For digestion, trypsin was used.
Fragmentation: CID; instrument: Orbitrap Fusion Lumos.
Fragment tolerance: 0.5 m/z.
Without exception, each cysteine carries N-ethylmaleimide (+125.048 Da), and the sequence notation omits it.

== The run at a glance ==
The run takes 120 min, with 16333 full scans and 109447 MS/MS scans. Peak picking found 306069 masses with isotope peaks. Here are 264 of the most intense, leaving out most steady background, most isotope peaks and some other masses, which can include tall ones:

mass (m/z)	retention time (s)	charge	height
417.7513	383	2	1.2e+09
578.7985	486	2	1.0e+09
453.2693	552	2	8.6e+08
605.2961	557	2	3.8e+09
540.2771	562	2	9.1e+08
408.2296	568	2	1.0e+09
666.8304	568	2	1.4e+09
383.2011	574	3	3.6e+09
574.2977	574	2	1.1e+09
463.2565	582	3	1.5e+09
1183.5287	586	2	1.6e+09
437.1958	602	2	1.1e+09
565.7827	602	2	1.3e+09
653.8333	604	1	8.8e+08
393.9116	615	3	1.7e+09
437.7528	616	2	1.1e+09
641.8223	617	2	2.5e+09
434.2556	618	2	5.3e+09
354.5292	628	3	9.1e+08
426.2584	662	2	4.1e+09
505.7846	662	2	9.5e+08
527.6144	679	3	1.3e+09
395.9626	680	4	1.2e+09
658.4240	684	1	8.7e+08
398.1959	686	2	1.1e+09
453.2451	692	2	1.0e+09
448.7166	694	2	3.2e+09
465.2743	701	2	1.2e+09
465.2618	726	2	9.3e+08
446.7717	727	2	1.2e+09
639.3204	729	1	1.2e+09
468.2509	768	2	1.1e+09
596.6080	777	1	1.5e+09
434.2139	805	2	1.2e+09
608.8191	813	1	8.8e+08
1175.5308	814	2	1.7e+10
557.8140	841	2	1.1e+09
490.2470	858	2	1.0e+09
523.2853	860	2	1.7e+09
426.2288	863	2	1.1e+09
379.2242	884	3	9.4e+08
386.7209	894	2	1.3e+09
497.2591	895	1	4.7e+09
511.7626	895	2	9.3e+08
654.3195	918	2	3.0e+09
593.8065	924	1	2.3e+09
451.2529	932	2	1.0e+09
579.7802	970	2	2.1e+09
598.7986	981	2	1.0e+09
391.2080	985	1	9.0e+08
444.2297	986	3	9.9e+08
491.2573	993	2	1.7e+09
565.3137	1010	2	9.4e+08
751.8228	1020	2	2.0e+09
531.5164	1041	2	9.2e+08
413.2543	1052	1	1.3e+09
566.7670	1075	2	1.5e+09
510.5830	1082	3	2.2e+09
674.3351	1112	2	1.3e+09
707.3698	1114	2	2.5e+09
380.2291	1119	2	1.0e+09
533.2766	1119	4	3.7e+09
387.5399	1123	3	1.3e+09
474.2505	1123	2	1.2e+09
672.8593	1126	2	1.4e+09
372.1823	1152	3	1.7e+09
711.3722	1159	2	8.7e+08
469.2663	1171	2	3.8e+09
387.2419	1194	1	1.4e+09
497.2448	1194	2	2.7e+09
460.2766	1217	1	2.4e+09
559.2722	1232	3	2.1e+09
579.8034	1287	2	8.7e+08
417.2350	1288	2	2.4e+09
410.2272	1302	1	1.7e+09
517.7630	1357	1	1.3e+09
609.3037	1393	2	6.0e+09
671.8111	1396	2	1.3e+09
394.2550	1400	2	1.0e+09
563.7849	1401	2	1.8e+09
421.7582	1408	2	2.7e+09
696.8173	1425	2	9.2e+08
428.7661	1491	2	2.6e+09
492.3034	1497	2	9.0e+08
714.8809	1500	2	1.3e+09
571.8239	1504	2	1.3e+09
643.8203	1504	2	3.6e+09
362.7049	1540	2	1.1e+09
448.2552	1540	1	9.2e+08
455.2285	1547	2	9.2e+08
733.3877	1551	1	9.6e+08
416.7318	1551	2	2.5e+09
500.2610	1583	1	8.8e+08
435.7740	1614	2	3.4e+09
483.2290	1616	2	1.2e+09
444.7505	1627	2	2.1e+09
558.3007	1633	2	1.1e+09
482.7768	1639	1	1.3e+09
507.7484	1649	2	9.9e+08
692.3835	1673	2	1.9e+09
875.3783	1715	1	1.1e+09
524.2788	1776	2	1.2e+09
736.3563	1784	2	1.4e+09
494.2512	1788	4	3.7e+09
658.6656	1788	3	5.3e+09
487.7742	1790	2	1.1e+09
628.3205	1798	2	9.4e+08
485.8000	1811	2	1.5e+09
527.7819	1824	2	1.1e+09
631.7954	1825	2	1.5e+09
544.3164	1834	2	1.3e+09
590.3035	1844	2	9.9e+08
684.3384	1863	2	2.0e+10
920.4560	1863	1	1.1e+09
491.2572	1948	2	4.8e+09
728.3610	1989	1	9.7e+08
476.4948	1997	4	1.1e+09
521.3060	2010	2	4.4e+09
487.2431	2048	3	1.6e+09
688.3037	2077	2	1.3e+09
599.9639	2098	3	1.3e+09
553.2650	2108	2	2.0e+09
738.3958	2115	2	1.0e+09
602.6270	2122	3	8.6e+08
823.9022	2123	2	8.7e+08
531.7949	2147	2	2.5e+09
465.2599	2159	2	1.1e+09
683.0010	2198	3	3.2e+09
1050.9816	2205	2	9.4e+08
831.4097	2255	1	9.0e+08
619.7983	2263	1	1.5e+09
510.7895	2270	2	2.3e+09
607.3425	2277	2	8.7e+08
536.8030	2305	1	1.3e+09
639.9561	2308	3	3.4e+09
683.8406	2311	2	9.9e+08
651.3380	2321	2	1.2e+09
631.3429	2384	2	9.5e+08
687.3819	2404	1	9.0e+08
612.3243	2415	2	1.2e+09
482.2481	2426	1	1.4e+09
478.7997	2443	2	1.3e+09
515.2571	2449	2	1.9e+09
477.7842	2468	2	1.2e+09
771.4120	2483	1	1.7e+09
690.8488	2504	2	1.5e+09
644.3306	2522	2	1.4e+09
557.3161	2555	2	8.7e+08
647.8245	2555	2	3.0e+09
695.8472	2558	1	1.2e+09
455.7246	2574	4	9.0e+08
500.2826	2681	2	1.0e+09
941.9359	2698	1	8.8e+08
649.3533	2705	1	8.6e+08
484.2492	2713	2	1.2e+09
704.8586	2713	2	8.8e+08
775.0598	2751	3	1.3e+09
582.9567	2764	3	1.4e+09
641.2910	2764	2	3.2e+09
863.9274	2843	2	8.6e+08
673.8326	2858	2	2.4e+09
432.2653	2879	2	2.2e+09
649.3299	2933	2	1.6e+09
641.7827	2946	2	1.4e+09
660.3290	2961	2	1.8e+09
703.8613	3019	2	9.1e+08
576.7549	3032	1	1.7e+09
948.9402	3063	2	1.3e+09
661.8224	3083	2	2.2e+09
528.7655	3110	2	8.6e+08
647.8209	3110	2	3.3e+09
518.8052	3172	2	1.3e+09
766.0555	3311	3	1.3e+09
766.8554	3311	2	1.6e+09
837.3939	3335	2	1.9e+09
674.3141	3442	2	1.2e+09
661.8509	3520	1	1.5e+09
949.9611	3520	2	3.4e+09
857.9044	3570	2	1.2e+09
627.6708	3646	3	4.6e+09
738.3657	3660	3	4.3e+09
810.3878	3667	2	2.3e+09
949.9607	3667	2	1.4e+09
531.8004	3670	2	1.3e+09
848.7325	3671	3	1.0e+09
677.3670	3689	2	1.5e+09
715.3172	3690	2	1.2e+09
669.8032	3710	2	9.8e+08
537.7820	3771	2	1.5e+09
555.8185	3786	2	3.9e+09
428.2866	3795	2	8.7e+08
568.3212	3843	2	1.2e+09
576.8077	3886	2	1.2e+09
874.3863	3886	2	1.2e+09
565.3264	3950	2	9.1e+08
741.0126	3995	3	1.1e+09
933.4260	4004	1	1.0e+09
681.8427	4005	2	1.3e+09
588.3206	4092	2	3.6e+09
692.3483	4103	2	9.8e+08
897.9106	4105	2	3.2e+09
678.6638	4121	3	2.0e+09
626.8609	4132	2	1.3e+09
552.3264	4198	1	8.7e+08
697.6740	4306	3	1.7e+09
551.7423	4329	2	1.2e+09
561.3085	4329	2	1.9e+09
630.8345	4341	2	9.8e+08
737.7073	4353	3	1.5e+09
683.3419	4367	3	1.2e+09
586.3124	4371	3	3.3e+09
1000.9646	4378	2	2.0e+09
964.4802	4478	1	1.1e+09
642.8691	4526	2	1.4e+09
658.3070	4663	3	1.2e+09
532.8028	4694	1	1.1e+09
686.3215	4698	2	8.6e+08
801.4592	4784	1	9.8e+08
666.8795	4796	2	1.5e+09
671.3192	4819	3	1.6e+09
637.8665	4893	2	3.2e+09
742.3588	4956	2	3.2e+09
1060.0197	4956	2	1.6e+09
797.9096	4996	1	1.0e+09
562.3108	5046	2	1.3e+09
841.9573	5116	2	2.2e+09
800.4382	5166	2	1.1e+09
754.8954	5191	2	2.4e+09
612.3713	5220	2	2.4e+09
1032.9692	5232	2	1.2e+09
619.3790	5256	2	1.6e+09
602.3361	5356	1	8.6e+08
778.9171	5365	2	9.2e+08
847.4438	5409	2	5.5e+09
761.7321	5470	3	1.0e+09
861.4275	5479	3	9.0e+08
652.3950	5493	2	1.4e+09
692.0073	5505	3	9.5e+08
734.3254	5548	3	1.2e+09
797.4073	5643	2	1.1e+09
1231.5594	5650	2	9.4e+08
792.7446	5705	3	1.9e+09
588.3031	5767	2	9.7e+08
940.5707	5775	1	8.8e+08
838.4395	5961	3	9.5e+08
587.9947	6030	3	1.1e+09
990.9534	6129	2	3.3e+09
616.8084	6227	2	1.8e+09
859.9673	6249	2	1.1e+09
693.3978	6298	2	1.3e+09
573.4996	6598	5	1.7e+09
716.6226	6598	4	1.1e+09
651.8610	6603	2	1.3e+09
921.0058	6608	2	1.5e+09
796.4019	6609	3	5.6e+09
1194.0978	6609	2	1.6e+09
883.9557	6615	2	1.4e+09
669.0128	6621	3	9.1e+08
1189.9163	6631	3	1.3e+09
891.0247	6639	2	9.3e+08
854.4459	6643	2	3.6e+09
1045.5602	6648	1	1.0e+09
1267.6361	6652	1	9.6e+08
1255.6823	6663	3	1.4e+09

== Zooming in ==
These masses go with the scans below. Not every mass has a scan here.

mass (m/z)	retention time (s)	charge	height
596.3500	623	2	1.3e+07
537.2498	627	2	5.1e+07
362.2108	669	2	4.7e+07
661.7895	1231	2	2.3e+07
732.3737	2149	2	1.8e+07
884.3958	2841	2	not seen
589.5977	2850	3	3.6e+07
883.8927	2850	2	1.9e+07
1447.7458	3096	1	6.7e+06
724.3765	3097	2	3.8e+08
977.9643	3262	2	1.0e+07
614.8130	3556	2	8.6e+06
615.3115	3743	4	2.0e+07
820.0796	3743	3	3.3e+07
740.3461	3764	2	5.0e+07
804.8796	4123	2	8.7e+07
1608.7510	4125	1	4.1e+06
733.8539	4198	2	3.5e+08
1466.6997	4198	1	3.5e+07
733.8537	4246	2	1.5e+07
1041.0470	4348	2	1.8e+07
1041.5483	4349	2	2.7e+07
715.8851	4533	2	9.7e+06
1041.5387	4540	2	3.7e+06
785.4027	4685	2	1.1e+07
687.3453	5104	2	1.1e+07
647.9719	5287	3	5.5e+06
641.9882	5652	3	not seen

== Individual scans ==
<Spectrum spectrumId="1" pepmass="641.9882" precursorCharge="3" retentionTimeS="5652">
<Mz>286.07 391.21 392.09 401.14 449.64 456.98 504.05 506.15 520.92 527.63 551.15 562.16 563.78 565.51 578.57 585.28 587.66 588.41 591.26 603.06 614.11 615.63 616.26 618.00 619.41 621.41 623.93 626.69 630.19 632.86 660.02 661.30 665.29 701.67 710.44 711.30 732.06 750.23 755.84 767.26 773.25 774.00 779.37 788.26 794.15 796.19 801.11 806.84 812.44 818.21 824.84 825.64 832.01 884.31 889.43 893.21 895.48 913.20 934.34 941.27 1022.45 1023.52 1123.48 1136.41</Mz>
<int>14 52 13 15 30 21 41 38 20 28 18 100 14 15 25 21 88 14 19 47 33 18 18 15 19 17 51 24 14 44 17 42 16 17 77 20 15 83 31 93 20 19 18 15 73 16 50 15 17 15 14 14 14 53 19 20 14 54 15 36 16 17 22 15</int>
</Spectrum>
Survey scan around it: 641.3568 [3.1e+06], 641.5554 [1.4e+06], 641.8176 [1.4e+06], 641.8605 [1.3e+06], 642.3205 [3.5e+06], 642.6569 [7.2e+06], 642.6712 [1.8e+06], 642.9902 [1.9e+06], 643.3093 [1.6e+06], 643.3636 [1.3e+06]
Peak labels: 391.21 y3 +DEK; 504.05 y4 +I; 603.06 y5 +V; 750.23 y6 +F; 913.20 y7 +Y; 1123.48 y9 +PL; 562.16 y9++; 884.31 y15++; 801.11 b7; 401.14 b7++; 449.64 b8++ +P; 506.15 b9++ +L; 587.66 b10++ +Y; 661.30 b11++ +F; 710.44 b12++ +V; 767.26 b13++ +I; 824.84 b14++ +D; 889.43 b15++ +E; 701.67 b12-H2O++; 585.28 b5 or y5-H2O; 392.09 y3 iso1
Possible peptides:
- RMPEATDPLYFVIDEK [99%]

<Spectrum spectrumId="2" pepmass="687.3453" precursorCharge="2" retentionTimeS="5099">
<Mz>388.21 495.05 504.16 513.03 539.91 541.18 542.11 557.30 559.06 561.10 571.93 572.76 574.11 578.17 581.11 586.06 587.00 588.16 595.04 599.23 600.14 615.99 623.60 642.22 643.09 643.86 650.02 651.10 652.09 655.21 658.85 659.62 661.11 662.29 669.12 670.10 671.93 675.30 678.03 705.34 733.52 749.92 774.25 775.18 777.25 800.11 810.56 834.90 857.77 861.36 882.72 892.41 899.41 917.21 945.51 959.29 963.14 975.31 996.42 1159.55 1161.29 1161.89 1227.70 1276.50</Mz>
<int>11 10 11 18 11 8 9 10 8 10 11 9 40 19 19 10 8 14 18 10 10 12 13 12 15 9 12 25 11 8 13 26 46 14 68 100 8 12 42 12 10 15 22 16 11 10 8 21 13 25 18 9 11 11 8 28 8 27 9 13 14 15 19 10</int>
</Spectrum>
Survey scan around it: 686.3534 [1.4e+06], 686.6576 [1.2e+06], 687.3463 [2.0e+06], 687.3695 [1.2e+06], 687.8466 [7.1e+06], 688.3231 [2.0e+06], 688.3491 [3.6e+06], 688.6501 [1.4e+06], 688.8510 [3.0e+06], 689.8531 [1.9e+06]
Peak labels: 388.21 y3 +LQK; 574.11 y4 +W; 661.11 y5 +S; 774.25 y6 +L; 861.36 y7 +S; 975.31 y8 +N; 1161.29 y9 +W; 581.11 y9++; 1276.50 y10 +D; 513.03 b4; 800.11 b7 +SLS; 495.05 b4-H2O; 678.03 precursor-H2O++; 662.29 y5 iso1
Possible peptides:
- PDWNSLSWLQK [99%]

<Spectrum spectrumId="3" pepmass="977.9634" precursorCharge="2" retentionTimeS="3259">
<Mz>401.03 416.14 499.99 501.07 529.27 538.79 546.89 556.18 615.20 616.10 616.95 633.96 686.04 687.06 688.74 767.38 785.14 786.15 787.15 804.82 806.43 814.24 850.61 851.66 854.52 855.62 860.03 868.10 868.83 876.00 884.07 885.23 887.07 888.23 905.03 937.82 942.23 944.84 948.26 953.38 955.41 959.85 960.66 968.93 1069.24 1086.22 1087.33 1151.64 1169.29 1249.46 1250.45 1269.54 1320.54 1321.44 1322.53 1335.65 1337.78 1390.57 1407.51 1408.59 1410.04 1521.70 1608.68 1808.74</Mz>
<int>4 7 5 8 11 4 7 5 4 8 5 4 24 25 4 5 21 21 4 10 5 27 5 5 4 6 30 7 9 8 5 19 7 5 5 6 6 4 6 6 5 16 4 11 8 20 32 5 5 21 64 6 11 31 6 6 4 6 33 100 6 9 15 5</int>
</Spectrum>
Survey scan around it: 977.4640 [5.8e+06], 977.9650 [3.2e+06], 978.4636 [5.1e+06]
Peak labels: 499.99 y4; 615.20 y5 +D; 686.04 y6 +A; 785.14 y7 +V; 1086.22 y10 +DSV; 1249.46 y11 +Y; 1320.54 y12 +A; 1407.51 y13 +S; 804.82 y15++ +SI; 868.83 y16++ +Q; 1169.29 b11; 767.38 y7-H2O; 953.38 y9-H2O; 1069.24 y10-NH3; 1390.57 y13-NH3; 416.14 b4-H2O; 529.27 b5-H2O; 616.10 b6-H2O; 687.06 b7-H2O; 1250.45 b12-H2O; 1321.44 b13-H2O; 955.41 a9
Possible peptides:
- AFQSISAYDSVVADDTHK selected as M+1 [99%]

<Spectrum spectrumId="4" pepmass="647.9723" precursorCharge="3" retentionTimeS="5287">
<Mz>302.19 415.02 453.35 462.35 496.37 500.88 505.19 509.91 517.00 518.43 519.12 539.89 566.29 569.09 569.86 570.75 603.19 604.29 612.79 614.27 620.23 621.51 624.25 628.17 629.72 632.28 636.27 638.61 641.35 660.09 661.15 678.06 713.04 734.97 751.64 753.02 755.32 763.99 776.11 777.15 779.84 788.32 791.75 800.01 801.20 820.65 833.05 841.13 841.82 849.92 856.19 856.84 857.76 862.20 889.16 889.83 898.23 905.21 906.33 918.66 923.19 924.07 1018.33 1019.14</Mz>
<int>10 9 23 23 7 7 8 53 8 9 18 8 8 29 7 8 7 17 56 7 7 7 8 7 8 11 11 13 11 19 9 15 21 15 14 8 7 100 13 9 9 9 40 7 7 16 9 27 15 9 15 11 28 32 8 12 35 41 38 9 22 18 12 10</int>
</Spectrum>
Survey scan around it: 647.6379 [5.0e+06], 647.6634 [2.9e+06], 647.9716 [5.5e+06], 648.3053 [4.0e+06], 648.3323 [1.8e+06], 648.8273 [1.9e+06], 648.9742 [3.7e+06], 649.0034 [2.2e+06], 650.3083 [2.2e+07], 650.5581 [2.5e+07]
Peak labels: 660.09 y5; 905.21 y7 +NM; 1018.33 y8 +I; 509.91 y8++; 604.29 b5; 776.11 b7 +DG; 923.19 b8 +F; 462.35 b8++; 518.43 b9++ +I; 641.35 b11++ +NM; 755.32 b12++ +C; 841.13 b14++ +TA; 898.23 b15++ +I; 632.28 b11-H2O++; 661.15 y5 iso1
Possible peptides:
- RENFGDGFINMCTAIK selected as M+1 [99%]

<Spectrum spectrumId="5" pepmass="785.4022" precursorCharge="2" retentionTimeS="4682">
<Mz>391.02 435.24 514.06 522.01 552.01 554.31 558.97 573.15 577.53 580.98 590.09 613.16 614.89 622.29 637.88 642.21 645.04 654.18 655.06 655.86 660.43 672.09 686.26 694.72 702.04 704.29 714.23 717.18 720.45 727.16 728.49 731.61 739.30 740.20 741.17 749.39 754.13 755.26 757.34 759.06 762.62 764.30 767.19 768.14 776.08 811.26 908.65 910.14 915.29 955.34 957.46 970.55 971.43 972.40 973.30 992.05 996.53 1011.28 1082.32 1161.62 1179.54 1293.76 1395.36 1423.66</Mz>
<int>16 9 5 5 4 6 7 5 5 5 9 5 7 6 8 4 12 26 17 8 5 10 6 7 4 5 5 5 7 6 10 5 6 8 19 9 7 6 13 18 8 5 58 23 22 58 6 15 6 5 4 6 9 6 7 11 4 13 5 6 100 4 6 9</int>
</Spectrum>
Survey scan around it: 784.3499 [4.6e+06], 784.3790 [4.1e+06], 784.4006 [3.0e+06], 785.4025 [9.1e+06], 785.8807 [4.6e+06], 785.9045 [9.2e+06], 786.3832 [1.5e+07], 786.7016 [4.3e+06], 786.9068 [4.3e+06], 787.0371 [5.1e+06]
Peak labels: 554.31 y4; 754.13 y6 +VT; 811.26 y7 +G; 910.14 y8 +V; 1011.28 y9 +T; 1082.32 y10 +A; 1179.54 y11 +P; 590.09 y11++; 654.18 y12++ +Q; 558.97 b5; 759.06 b7 +TV; 915.29 b9 +GV; 1423.66 b13; 642.21 b6-H2O; 741.17 b7-H2O; 391.02 b3 or y3; 776.08 precursor-H2O++
Possible peptides:
- FDQPATVGVTYMLK [99%]

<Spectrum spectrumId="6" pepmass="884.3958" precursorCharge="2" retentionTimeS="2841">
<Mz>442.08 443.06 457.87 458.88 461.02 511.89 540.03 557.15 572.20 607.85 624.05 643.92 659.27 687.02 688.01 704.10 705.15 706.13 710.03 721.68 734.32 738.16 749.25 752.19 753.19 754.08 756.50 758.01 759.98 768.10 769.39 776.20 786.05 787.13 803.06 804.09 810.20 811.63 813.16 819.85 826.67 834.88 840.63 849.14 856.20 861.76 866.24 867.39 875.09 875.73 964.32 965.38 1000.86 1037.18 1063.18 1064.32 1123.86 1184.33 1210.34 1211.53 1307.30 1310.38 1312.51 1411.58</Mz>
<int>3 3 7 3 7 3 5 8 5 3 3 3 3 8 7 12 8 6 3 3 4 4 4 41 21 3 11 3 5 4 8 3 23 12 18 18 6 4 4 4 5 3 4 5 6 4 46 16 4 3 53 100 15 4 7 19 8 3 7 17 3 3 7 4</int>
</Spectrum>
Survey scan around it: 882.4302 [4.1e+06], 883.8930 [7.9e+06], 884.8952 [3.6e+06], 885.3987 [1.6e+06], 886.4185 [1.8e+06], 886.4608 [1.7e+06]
Peak labels: 752.19 y6; 964.32 y8 +PD; 1210.34 y10 +FV; 457.87 b3 +DNC; 557.15 b4 +V; 704.10 b5 +F; 803.06 b6 +V; 849.14 y7-H2O; 540.03 b4-NH3; 687.02 b5-NH3; 786.05 b6-NH3; 753.19 y6 iso1; 787.13 b6-NH3 iso1
Possible peptides:
- DNCVFVPDPHQNEK selected as M+1 [99%]

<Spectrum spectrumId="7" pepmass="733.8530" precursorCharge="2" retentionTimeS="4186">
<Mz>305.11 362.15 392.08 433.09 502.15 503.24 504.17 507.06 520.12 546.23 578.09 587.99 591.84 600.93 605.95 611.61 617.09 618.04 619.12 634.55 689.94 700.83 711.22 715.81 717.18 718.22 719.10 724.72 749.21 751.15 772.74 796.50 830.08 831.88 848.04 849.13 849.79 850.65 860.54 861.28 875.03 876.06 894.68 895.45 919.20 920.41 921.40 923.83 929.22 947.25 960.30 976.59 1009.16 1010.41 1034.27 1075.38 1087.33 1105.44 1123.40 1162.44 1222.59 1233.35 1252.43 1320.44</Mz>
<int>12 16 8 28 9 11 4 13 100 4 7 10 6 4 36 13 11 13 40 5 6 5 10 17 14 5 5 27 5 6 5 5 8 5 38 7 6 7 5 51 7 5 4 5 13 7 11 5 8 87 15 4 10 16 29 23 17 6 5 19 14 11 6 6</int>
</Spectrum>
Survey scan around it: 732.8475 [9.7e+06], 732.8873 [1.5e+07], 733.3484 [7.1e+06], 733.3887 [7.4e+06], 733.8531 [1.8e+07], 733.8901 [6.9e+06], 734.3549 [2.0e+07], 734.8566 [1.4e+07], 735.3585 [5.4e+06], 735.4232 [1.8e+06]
Peak labels: 305.11 y3 +ASK; 362.15 y4 +G; 433.09 y5 +A; 520.12 y6 +S; 619.12 y7 +V; 861.28 y9 +EL; 960.30 y10 +V; 1075.38 y11 +D; 1222.59 y12 +F; 611.61 y12++; 392.08 b3 +DEF; 507.06 b4 +D; 605.95 b5 +V; 848.04 b7 +EL; 947.25 b8 +V; 1034.27 b9 +S; 1105.44 b10 +A; 1162.44 b11 +G; 1233.35 b12 +A; 1320.44 b13 +S; 502.15 y6-H2O; 587.99 b5-H2O; 717.18 b6-H2O; 830.08 b7-H2O; 929.22 b8-H2O; 1087.33 b10-H2O; 578.09 a5; 919.20 a8; 724.72 precursor-H2O++; 718.22 b6-H2O iso1; 849.13 b7 iso1
Possible peptides:
- DEFDVELVSAGASK [99%]

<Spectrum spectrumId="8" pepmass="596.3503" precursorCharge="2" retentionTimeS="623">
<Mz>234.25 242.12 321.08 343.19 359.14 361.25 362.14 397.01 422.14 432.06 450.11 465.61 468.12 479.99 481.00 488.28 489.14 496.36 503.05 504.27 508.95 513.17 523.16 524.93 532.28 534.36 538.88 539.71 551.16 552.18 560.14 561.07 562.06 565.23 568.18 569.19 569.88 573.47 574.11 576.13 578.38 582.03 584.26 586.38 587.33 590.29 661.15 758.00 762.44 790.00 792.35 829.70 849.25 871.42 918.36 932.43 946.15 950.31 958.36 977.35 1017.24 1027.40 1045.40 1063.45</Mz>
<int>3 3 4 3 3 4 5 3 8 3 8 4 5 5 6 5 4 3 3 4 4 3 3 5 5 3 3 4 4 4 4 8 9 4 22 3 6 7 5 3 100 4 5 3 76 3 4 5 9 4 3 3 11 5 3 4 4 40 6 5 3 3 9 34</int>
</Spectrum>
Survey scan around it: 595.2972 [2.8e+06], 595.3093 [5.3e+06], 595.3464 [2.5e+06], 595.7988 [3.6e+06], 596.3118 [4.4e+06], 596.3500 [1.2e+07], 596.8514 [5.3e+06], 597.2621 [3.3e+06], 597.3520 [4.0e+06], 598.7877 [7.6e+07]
Peak labels: 321.08 y3 +SSK; 562.06 y5 +QI; 661.15 y6 +V; 762.44 y7 +T; 849.25 y8 +S; 950.31 y9 +T; 1063.45 y10 +L; 242.12 b2 +KL; 343.19 b3 +T; 871.42 b8; 958.36 b9 +S; 1045.40 b10 +S; 513.17 b5-H2O; 1027.40 b10-H2O; 587.33 precursor-H2O++
Possible peptides:
- KLTSTVQISSK [99%]

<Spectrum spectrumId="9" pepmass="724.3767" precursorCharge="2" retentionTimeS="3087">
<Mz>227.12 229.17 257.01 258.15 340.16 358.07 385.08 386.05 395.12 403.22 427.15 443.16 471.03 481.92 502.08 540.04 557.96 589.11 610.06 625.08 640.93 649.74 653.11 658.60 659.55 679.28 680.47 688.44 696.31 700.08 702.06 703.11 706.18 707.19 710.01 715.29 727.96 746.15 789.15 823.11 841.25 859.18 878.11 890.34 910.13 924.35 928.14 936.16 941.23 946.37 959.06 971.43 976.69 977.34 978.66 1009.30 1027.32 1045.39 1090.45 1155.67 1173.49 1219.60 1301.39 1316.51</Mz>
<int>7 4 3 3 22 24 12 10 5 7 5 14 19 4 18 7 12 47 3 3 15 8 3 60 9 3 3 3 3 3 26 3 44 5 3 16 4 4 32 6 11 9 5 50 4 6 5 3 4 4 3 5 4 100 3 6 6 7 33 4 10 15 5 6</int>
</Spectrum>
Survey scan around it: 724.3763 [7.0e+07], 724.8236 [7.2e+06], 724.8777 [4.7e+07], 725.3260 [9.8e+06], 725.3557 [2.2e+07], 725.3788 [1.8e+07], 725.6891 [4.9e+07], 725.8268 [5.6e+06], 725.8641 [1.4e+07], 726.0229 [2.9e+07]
Peak labels: 403.22 y3 +QQK; 502.08 y4 +V; 589.11 y5 +S; 702.06 y6 +L; 789.15 y7 +S; 395.12 y7++; 890.34 y8 +T; 977.34 y9 +S; 1090.45 y10 +L; 1219.60 y11 +E; 1316.51 y12 +P; 658.60 y12++; 358.07 b3 +MPE; 471.03 b4 +L; 557.96 b5 +S; 746.15 b7 +TS; 859.18 b8 +L; 946.37 b9 +S; 1045.39 b10 +V; 1173.49 b11 +Q; 1301.39 b12 +Q; 257.01 y2-H2O; 385.08 y3-H2O; 649.74 y12-H2O++; 340.16 b3-H2O; 540.04 b5-H2O; 640.93 b6-H2O; 841.25 b8-H2O; 928.14 b9-H2O; 1027.32 b10-H2O; 443.16 a4; 715.29 precursor-H2O++; 703.11 y6 iso1
Possible peptides:
- MPELSTSLSVQQK [99%]

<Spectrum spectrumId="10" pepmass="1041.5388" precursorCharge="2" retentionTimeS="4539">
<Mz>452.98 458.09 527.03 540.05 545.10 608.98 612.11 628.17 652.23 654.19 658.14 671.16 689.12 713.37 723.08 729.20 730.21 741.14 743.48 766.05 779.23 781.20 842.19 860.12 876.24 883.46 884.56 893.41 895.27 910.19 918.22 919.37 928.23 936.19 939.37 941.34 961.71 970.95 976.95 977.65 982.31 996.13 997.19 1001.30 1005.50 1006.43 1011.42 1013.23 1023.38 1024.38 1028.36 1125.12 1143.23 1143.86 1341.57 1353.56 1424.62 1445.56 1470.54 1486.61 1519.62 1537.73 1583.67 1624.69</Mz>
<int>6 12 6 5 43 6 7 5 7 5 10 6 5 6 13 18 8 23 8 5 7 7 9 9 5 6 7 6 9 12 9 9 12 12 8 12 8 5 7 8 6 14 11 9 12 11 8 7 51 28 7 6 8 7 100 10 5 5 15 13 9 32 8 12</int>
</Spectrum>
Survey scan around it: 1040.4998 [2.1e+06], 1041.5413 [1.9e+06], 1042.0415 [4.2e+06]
Peak labels: 458.09 y4; 545.10 y5 +S; 658.14 y6 +I; 729.20 y7 +A; 842.19 y8 +I; 1028.36 y10 +GE; 1341.57 y13 +PTN[Deamidated]; 671.16 y13++; 1470.54 y14 +E; 1583.67 y15 +L; 928.23 y18++ +SGQ; 612.11 b6; 741.14 b7 +E; 939.37 b9 +PT; 1353.56 b13; 1424.62 b14 +A; 1537.73 b15 +I; 1624.69 b16 +S; 527.03 y5-H2O; 1011.42 y10-NH3; 919.37 y18-H2O++; 1519.62 b15-H2O; 713.37 a7; 730.21 y7 iso1
Possible peptides:
- ILSGQLEPTN[Deamidated]GEIAISPGER [98%]

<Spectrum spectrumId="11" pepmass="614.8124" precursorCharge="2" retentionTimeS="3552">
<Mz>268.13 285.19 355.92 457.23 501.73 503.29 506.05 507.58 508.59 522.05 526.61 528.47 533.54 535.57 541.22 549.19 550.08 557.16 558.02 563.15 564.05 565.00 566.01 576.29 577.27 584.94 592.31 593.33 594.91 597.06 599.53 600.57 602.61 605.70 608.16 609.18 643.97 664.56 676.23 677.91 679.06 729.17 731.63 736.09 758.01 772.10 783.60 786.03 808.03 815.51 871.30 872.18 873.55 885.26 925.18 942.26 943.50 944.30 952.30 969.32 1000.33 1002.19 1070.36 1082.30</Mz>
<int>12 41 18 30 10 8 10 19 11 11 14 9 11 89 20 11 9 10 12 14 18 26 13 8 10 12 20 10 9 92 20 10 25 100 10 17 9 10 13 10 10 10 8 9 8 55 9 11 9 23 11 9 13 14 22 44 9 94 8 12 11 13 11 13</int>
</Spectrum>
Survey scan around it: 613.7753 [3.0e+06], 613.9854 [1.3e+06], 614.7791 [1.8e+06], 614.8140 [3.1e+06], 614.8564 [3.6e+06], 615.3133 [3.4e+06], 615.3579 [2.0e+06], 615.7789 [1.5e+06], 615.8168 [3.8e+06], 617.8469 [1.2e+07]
Peak labels: 522.05 y4; 609.18 y5 +S; 772.10 y6 +Y; 885.26 y7 +L; 942.26 y8 +G; 1070.36 y9 +Q; 535.57 y9++; 457.23 b5; 1082.30 b10; 605.70 precursor-H2O++
Possible peptides:
- SAQGLYSFIDK [80%]
- something else [20%]

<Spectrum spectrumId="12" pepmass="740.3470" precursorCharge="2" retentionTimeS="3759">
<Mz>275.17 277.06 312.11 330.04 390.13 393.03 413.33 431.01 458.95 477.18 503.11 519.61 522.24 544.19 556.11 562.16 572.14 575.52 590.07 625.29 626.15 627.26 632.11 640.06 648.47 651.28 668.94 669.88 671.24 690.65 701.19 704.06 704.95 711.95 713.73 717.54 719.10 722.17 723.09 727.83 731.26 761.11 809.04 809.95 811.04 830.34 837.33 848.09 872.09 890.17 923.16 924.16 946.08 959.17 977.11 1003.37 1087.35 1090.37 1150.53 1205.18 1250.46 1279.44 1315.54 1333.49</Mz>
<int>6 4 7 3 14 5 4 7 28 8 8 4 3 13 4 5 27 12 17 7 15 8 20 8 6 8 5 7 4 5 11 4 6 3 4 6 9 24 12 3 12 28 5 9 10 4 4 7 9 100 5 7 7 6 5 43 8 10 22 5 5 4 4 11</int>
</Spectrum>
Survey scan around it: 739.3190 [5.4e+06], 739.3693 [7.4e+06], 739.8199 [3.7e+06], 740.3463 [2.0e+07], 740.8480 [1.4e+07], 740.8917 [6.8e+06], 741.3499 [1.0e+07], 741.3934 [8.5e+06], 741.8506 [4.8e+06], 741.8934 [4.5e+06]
Peak labels: 275.17 y3 +GAK; 390.13 y4 +D; 503.11 y5 +L; 632.11 y6 +E; 761.11 y7 +E; 890.17 y8 +E; 1003.37 y9 +I; 1150.53 y10 +F; 575.52 y10++; 1279.44 y11 +E; 330.04 b3 +EAE; 477.18 b4 +F; 590.07 b5 +I; 719.10 b6 +E; 848.09 b7 +E; 977.11 b8 +E; 1090.37 b9 +L; 1333.49 b12 +DGA; 312.11 b3-H2O; 458.95 b4-H2O; 572.14 b5-H2O; 701.19 b6-H2O; 830.34 b7-H2O; 959.17 b8-H2O; 1315.54 b12-H2O; 562.16 a5; 731.26 precursor-H2O++
Possible peptides:
- EAEFIEEELDGAK [99%]

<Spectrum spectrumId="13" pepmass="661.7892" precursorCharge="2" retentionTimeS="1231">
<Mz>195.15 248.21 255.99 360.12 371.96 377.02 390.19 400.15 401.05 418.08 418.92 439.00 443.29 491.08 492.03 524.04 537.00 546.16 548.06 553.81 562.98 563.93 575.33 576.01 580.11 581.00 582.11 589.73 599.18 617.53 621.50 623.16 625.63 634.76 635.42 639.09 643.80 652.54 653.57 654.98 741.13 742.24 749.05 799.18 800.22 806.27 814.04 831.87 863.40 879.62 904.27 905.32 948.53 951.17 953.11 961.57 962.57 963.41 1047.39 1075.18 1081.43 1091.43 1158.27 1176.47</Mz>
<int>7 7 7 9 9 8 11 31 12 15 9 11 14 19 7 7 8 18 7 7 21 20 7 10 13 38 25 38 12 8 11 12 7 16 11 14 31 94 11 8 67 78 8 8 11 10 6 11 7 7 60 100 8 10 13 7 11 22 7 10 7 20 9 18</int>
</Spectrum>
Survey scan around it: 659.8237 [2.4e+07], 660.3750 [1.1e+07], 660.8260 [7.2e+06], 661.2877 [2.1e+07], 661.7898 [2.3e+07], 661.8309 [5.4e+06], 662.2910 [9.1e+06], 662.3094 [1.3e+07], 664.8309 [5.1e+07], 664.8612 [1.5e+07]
Peak labels: 248.21 y2 +TK; 377.02 y3 +E; 742.24 y6 +SYN[Deamidated]; 905.32 y7 +Y; 1091.43 y8 +W; 546.16 y8++; 589.73 y9++ +S; 418.08 b4; 1075.18 b9; 1176.47 b10 +T; 360.12 y3-NH3; 400.15 b4-H2O; 390.19 a4; 1047.39 a9; 652.54 precursor-H2O++
Possible peptides:
- SGSWYSYN[Deamidated]ETK [45%]
- SGSWYSYNETK selected as M+1 [45%]
The 1 Da shift has two readings: isotope or deamidation.

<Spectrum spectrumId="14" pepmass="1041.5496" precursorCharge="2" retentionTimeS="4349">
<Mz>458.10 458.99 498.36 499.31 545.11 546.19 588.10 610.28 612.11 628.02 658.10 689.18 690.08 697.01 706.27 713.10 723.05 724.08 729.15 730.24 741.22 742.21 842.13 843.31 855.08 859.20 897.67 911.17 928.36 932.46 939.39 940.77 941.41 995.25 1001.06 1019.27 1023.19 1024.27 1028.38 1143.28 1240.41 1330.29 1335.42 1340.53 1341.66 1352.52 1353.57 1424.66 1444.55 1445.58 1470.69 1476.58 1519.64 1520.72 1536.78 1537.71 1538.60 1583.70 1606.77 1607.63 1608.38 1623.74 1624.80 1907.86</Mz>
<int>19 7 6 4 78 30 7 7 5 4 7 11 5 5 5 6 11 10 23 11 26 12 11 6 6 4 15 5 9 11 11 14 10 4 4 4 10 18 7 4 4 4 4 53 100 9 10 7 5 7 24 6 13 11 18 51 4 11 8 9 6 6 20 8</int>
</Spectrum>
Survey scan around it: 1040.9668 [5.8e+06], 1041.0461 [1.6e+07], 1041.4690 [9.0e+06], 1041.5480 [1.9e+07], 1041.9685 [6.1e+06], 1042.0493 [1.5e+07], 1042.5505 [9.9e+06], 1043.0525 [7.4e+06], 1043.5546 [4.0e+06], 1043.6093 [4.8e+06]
The same precursor as scan 10, but 3 min earlier. Recurring here: scan 10's y6, y7, y8, y10, y13, y14, y15 and y18++.
Peak labels: 458.10 y4; 545.11 y5 +S; 658.10 y6 +I; 729.15 y7 +A; 842.13 y8 +I; 1028.38 y10 +GE; 1143.28 y11 +N[Deamidated]; 1341.66 y13 +PT; 1470.69 y14 +E; 1583.70 y15 +L; 928.36 y18++ +SGQ; 612.11 b6; 741.22 b7 +E; 939.39 b9 +PT; 1240.41 b12 +N[Deamidated]GE; 1353.57 b13 +I; 1424.66 b14 +A; 1537.71 b15 +I; 1624.80 b16 +S; 1907.86 b19 +PGE; 1335.42 b13-H2O; 1519.64 b15-H2O; 1606.77 b16-H2O; 1607.63 b16-NH3; 458.99 y4 iso1; 546.19 y5 iso1; 730.24 y7 iso1; 742.21 b7 iso1; 843.31 y8 iso1; 1538.60 b15 iso1
Possible peptides:
- ILSGQLEPTN[Deamidated]GEIAISPGER [90%]

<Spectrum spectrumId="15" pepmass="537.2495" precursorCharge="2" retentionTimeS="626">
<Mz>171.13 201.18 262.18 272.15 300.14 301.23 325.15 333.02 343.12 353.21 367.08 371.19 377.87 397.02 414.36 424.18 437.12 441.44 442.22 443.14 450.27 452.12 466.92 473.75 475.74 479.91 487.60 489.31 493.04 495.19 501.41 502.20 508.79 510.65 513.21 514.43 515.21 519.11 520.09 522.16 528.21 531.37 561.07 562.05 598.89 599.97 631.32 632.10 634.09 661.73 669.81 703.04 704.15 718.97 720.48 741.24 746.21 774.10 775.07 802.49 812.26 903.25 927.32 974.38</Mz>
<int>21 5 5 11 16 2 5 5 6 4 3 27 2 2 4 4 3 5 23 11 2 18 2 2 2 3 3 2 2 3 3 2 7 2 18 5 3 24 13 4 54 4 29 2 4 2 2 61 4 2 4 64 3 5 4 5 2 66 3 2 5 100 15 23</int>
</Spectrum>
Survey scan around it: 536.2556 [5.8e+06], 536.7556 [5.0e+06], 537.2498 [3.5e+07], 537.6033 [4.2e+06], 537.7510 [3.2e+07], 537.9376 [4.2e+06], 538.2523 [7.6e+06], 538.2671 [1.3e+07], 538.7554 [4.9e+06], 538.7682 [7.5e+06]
Peak labels: 262.18 y2 +DK; 333.02 y3 +A; 561.07 y4 +C; 632.10 y5 +A; 703.04 y6 +A; 774.10 y7 +A; 903.25 y8 +E; 452.12 y8++; 974.38 y9 +A; 171.13 b2 +VA; 300.14 b3 +E; 371.19 b4 +A; 442.22 b5 +A; 513.21 b6 +A; 741.24 b7 +C; 812.26 b8 +A; 927.32 b9 +D; 353.21 b4-H2O; 424.18 b5-H2O; 495.19 b6-H2O; 272.15 a3; 528.21 precursor-H2O++; 562.05 y4 iso1; 704.15 y6 iso1; 775.07 y7 iso1
Possible peptides:
- VAEAAACADK [99%]

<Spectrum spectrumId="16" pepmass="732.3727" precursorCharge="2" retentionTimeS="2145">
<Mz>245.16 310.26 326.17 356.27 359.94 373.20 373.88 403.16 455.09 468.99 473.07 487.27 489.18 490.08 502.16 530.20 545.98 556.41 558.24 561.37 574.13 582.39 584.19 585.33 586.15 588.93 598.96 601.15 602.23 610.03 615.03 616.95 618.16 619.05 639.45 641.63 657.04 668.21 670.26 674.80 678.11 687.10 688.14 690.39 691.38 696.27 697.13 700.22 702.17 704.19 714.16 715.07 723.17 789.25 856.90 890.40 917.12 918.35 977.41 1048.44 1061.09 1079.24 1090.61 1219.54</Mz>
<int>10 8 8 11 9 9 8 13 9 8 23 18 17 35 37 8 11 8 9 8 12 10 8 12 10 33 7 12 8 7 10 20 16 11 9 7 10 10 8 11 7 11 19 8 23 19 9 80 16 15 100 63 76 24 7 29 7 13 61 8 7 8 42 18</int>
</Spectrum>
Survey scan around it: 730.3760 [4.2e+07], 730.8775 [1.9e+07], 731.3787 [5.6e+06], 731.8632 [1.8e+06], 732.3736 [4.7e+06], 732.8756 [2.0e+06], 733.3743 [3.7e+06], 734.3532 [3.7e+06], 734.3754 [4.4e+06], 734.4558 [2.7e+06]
Compared with scan 9, the neutral mass is about 15.99 Da heavier. The peaks in common include scan 9's y4, y5, y6, y7, y8, y9, y10 and y11. Shifted by that mass: scan 9's b3 to 373.88, b4 to 487.27, b5 to 574.13.
Peak labels: 403.16 y3 +QQK; 502.16 y4 +V; 588.93 y5 +S; 702.17 y6 +L; 789.25 y7 +S; 890.40 y8 +T; 977.41 y9 +S; 489.18 y9++; 1090.61 y10 +L; 1219.54 y11 +E; 245.16 b2 +M[Oxidation]P; 373.88 b3 +E; 487.27 b4 +L; 574.13 b5 +S; 468.99 b4-H2O; 657.04 b6-H2O; 545.98 y10++ or a5; 723.17 precursor-H2O++
Possible peptides:
- M[Oxidation]PELSTSLSVQQK [99%]

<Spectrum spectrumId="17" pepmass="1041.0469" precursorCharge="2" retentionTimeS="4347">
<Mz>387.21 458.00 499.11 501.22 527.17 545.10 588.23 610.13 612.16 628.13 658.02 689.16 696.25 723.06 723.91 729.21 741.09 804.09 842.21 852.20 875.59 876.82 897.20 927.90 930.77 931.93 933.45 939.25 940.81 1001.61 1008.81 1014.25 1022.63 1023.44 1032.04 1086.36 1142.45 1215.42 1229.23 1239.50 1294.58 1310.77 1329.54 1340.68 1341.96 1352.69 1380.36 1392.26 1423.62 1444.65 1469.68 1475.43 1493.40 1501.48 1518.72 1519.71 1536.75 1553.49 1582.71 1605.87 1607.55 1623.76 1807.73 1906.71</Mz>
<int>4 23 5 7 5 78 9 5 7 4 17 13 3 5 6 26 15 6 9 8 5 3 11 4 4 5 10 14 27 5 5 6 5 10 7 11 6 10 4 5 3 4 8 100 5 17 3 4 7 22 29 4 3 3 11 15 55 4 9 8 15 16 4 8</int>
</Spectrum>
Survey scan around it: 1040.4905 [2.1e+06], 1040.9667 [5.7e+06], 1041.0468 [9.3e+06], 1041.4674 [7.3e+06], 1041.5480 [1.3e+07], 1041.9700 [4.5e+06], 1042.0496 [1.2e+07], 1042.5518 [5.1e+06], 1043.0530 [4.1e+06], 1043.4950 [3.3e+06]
Against scan 10, the neutral mass is about 0.98 Da lighter. Recurring here: scan 10's b7, b9, y4, y5, y6, y7, y8 and y18++.
Peak labels: 458.00 y4; 545.10 y5 +S; 658.02 y6 +I; 729.21 y7 +A; 842.21 y8 +I; 1142.45 y11 +NGE; 1340.68 y13 +PT; 1469.68 y14 +E; 1582.71 y15 +L; 927.90 y18++ +SGQ; 499.11 b5; 612.16 b6 +L; 741.09 b7 +E; 939.25 b9 +PT; 1239.50 b12 +NGE; 1352.69 b13 +I; 1423.62 b14 +A; 1536.75 b15 +I; 1623.76 b16 +S; 1906.71 b19 +PGE; 527.17 y5-H2O; 723.06 b7-H2O; 1518.72 b15-H2O; 1519.71 b15-NH3; 1605.87 b16-H2O; 1032.04 precursor-H2O++
Possible peptides:
- ILSGQLEPTNGEIAISPGER [99%]

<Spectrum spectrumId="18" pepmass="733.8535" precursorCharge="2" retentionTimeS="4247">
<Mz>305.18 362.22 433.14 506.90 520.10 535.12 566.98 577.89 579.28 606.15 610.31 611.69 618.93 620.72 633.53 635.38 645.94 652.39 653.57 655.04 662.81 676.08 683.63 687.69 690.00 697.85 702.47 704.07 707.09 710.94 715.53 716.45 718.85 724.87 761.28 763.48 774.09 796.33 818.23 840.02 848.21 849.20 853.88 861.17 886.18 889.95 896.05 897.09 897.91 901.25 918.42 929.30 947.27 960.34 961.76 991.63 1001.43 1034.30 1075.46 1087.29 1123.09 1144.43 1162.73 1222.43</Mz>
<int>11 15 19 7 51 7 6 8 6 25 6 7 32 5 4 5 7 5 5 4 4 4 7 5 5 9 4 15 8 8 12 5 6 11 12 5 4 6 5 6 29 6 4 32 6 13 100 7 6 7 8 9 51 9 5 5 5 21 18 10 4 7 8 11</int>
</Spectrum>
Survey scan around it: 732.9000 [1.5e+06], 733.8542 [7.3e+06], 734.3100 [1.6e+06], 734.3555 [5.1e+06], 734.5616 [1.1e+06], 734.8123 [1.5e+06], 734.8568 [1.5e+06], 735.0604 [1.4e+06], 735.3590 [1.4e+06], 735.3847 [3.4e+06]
Same precursor as scan 7. Recurring here: that scan's y5, y6, y7, y9, y10, y11, y12 and y12++.
Peak labels: 305.18 y3 +ASK; 362.22 y4 +G; 433.14 y5 +A; 520.10 y6 +S; 618.93 y7 +V; 861.17 y9 +EL; 960.34 y10 +V; 1075.46 y11 +D; 1222.43 y12 +F; 611.69 y12++; 506.90 b4; 606.15 b5 +V; 848.21 b7 +EL; 947.27 b8 +V; 1034.30 b9 +S; 929.30 b8-H2O; 1087.29 b10-H2O; 1144.43 b11-H2O; 707.09 a6; 724.87 precursor-H2O++; 849.20 b7 iso1
Possible peptides:
- DEFDVELVSAGASK [99%]

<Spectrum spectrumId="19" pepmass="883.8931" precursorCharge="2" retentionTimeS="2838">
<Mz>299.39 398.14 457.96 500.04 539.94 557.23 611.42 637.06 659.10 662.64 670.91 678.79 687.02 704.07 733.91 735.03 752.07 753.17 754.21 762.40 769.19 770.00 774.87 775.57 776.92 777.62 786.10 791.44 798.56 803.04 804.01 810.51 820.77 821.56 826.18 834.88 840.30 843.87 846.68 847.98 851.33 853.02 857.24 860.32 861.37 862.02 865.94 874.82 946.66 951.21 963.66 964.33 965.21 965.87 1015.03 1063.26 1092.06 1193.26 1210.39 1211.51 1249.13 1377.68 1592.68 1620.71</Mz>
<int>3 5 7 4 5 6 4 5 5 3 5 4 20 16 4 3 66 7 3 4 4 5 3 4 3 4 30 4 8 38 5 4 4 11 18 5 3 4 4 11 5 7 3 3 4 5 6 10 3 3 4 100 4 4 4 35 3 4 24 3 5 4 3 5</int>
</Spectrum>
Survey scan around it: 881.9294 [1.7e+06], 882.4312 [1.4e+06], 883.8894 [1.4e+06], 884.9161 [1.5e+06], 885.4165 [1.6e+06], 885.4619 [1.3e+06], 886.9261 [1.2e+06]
Peak labels: 752.07 y6; 964.33 y8 +PD; 1063.26 y9 +V; 1210.39 y10 +F; 769.19 y12++ +CV; 826.18 y13++ +N; 457.96 b3 +DNC; 557.23 b4 +V; 704.07 b5 +F; 803.04 b6 +V; 500.04 y4-H2O; 637.06 y5-H2O; 539.94 b4-NH3; 687.02 b5-NH3; 786.10 b6-NH3; 874.82 precursor-H2O++; 753.17 y6 iso1; 804.01 b6 iso1; 965.21 y8 iso1; 1211.51 y10 iso1
Possible peptides:
- DNCVFVPDPHQNEK [99%]

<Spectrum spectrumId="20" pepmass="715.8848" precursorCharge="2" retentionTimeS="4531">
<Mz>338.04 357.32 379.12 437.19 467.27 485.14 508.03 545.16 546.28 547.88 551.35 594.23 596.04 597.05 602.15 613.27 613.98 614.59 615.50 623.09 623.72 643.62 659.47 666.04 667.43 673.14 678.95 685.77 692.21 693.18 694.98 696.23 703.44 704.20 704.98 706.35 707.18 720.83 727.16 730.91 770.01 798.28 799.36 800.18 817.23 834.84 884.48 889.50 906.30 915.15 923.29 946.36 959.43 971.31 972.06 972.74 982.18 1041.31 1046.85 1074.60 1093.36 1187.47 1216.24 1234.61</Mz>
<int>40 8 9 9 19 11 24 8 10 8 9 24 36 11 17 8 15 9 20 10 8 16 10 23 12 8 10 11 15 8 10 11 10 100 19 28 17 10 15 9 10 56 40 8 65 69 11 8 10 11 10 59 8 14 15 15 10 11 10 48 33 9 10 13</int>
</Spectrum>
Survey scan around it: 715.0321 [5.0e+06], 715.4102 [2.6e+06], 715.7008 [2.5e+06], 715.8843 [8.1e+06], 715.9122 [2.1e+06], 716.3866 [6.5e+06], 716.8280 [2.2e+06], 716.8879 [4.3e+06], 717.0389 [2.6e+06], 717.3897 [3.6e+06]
Peak labels: 338.04 y2 +YR; 437.19 y3 +V; 508.03 y4 +A; 704.20 y6 +PV; 817.23 y7 +L; 946.36 y8 +E; 1074.60 y10 +GA; 1187.47 y11 +L; 594.23 y11++; 485.14 b5; 727.16 b7 +EL; 923.29 b9 +PV; 1093.36 b11 +AV; 596.04 b6-H2O; 906.30 b9-NH3
Possible peptides:
- ENLGAELPVAVYR [99%]

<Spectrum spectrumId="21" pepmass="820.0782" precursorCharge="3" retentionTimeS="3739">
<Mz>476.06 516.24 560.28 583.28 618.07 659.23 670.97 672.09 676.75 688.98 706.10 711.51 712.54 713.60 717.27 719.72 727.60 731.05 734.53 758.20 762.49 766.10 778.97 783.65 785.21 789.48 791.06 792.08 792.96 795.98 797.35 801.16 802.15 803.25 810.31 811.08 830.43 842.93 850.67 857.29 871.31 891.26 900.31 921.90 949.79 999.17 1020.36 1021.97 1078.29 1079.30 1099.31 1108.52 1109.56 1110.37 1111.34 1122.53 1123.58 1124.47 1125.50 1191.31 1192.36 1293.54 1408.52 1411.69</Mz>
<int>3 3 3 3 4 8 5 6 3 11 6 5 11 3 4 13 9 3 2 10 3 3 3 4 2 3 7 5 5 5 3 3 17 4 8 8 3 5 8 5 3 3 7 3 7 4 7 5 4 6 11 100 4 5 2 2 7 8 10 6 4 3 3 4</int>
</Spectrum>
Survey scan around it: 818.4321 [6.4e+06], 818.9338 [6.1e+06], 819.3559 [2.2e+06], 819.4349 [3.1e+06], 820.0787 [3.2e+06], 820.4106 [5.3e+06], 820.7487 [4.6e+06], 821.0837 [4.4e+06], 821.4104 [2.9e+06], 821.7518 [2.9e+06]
Peak labels: 560.28 y5; 659.23 y6 +V; 758.20 y7 +V; 857.29 y8 +V; 1020.36 y9 +Y; 1293.54 y12 +TGD; 1408.52 y13 +D; 871.31 y16++ +PHV; 921.90 y17++ +T; 1108.52 y20++ +PEF; 717.27 b6; 719.72 b13++; 801.16 b14++ +Y; 900.31 b16++ +VV; 949.79 b17++ +V; 1099.31 y20-H2O++
Possible peptides:
- NKPEFTPHVDTGDYVVVVNAEK [99%]

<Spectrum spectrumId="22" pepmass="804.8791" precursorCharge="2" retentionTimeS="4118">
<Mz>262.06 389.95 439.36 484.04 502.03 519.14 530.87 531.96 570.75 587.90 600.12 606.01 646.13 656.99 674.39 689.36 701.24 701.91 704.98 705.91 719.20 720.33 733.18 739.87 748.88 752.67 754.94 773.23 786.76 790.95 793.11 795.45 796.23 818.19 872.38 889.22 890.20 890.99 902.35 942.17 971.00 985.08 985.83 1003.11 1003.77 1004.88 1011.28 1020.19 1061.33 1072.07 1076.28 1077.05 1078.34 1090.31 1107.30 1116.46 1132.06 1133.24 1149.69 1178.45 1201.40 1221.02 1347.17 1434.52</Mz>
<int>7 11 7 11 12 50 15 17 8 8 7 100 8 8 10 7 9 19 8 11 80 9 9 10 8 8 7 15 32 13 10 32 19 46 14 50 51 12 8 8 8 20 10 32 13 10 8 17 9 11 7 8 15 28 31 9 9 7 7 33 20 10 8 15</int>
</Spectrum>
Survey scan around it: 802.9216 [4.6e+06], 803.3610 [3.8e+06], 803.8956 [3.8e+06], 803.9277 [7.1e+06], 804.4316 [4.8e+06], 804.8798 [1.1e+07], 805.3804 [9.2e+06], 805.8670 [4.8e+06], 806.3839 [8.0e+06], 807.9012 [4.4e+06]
Peak labels: 262.06 y2 +SR; 389.95 y3 +Q; 519.14 y4 +E; 606.01 y5 +S; 719.20 y6 +L; 818.19 y7 +V; 889.22 y8 +A; 1020.19 y9 +M; 1107.30 y10 +S; 1178.45 y11 +A; 646.13 y12++ +I; 502.03 b5; 790.95 b8 +SMA; 890.20 b9 +V; 1003.11 b10 +L; 1090.31 b11 +S; 1347.17 b13 +EQ; 1434.52 b14 +S; 587.90 y5-H2O; 701.24 y6-H2O; 484.04 b5-H2O; 773.23 b8-H2O; 1201.40 b12-H2O; 795.45 precursor-H2O++; 720.33 y6 iso1
Possible peptides:
- DDSIASMAVLSEQSR [99%]

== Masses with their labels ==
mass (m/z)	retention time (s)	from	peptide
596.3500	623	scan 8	KLTSTVQISSK
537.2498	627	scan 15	VAEAAACADK
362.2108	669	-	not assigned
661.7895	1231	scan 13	SGSWYSYN[Deamidated]ETK (uncertain)
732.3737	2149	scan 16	M[Oxidation]PELSTSLSVQQK
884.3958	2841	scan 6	DNCVFVPDPHQNEK selected as M+1
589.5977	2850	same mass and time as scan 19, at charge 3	DNCVFVPDPHQNEK
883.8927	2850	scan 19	DNCVFVPDPHQNEK
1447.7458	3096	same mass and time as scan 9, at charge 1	MPELSTSLSVQQK
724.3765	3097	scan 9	MPELSTSLSVQQK
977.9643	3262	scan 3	AFQSISAYDSVVADDTHK selected as M+1
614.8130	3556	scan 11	SAQGLYSFIDK (uncertain)
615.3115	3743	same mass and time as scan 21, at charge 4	NKPEFTPHVDTGDYVVVVNAEK
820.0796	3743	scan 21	NKPEFTPHVDTGDYVVVVNAEK
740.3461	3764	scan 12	EAEFIEEELDGAK
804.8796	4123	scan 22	DDSIASMAVLSEQSR
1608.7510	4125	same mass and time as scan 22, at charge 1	DDSIASMAVLSEQSR
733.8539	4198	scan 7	DEFDVELVSAGASK
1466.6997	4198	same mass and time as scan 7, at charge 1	DEFDVELVSAGASK
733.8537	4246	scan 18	DEFDVELVSAGASK
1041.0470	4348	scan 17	ILSGQLEPTNGEIAISPGER
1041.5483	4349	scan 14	ILSGQLEPTN[Deamidated]GEIAISPGER
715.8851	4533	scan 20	ENLGAELPVAVYR
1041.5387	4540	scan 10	ILSGQLEPTN[Deamidated]GEIAISPGER
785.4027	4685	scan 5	FDQPATVGVTYMLK
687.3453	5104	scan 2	PDWNSLSWLQK
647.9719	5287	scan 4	RENFGDGFINMCTAIK selected as M+1
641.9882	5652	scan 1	RMPEATDPLYFVIDEK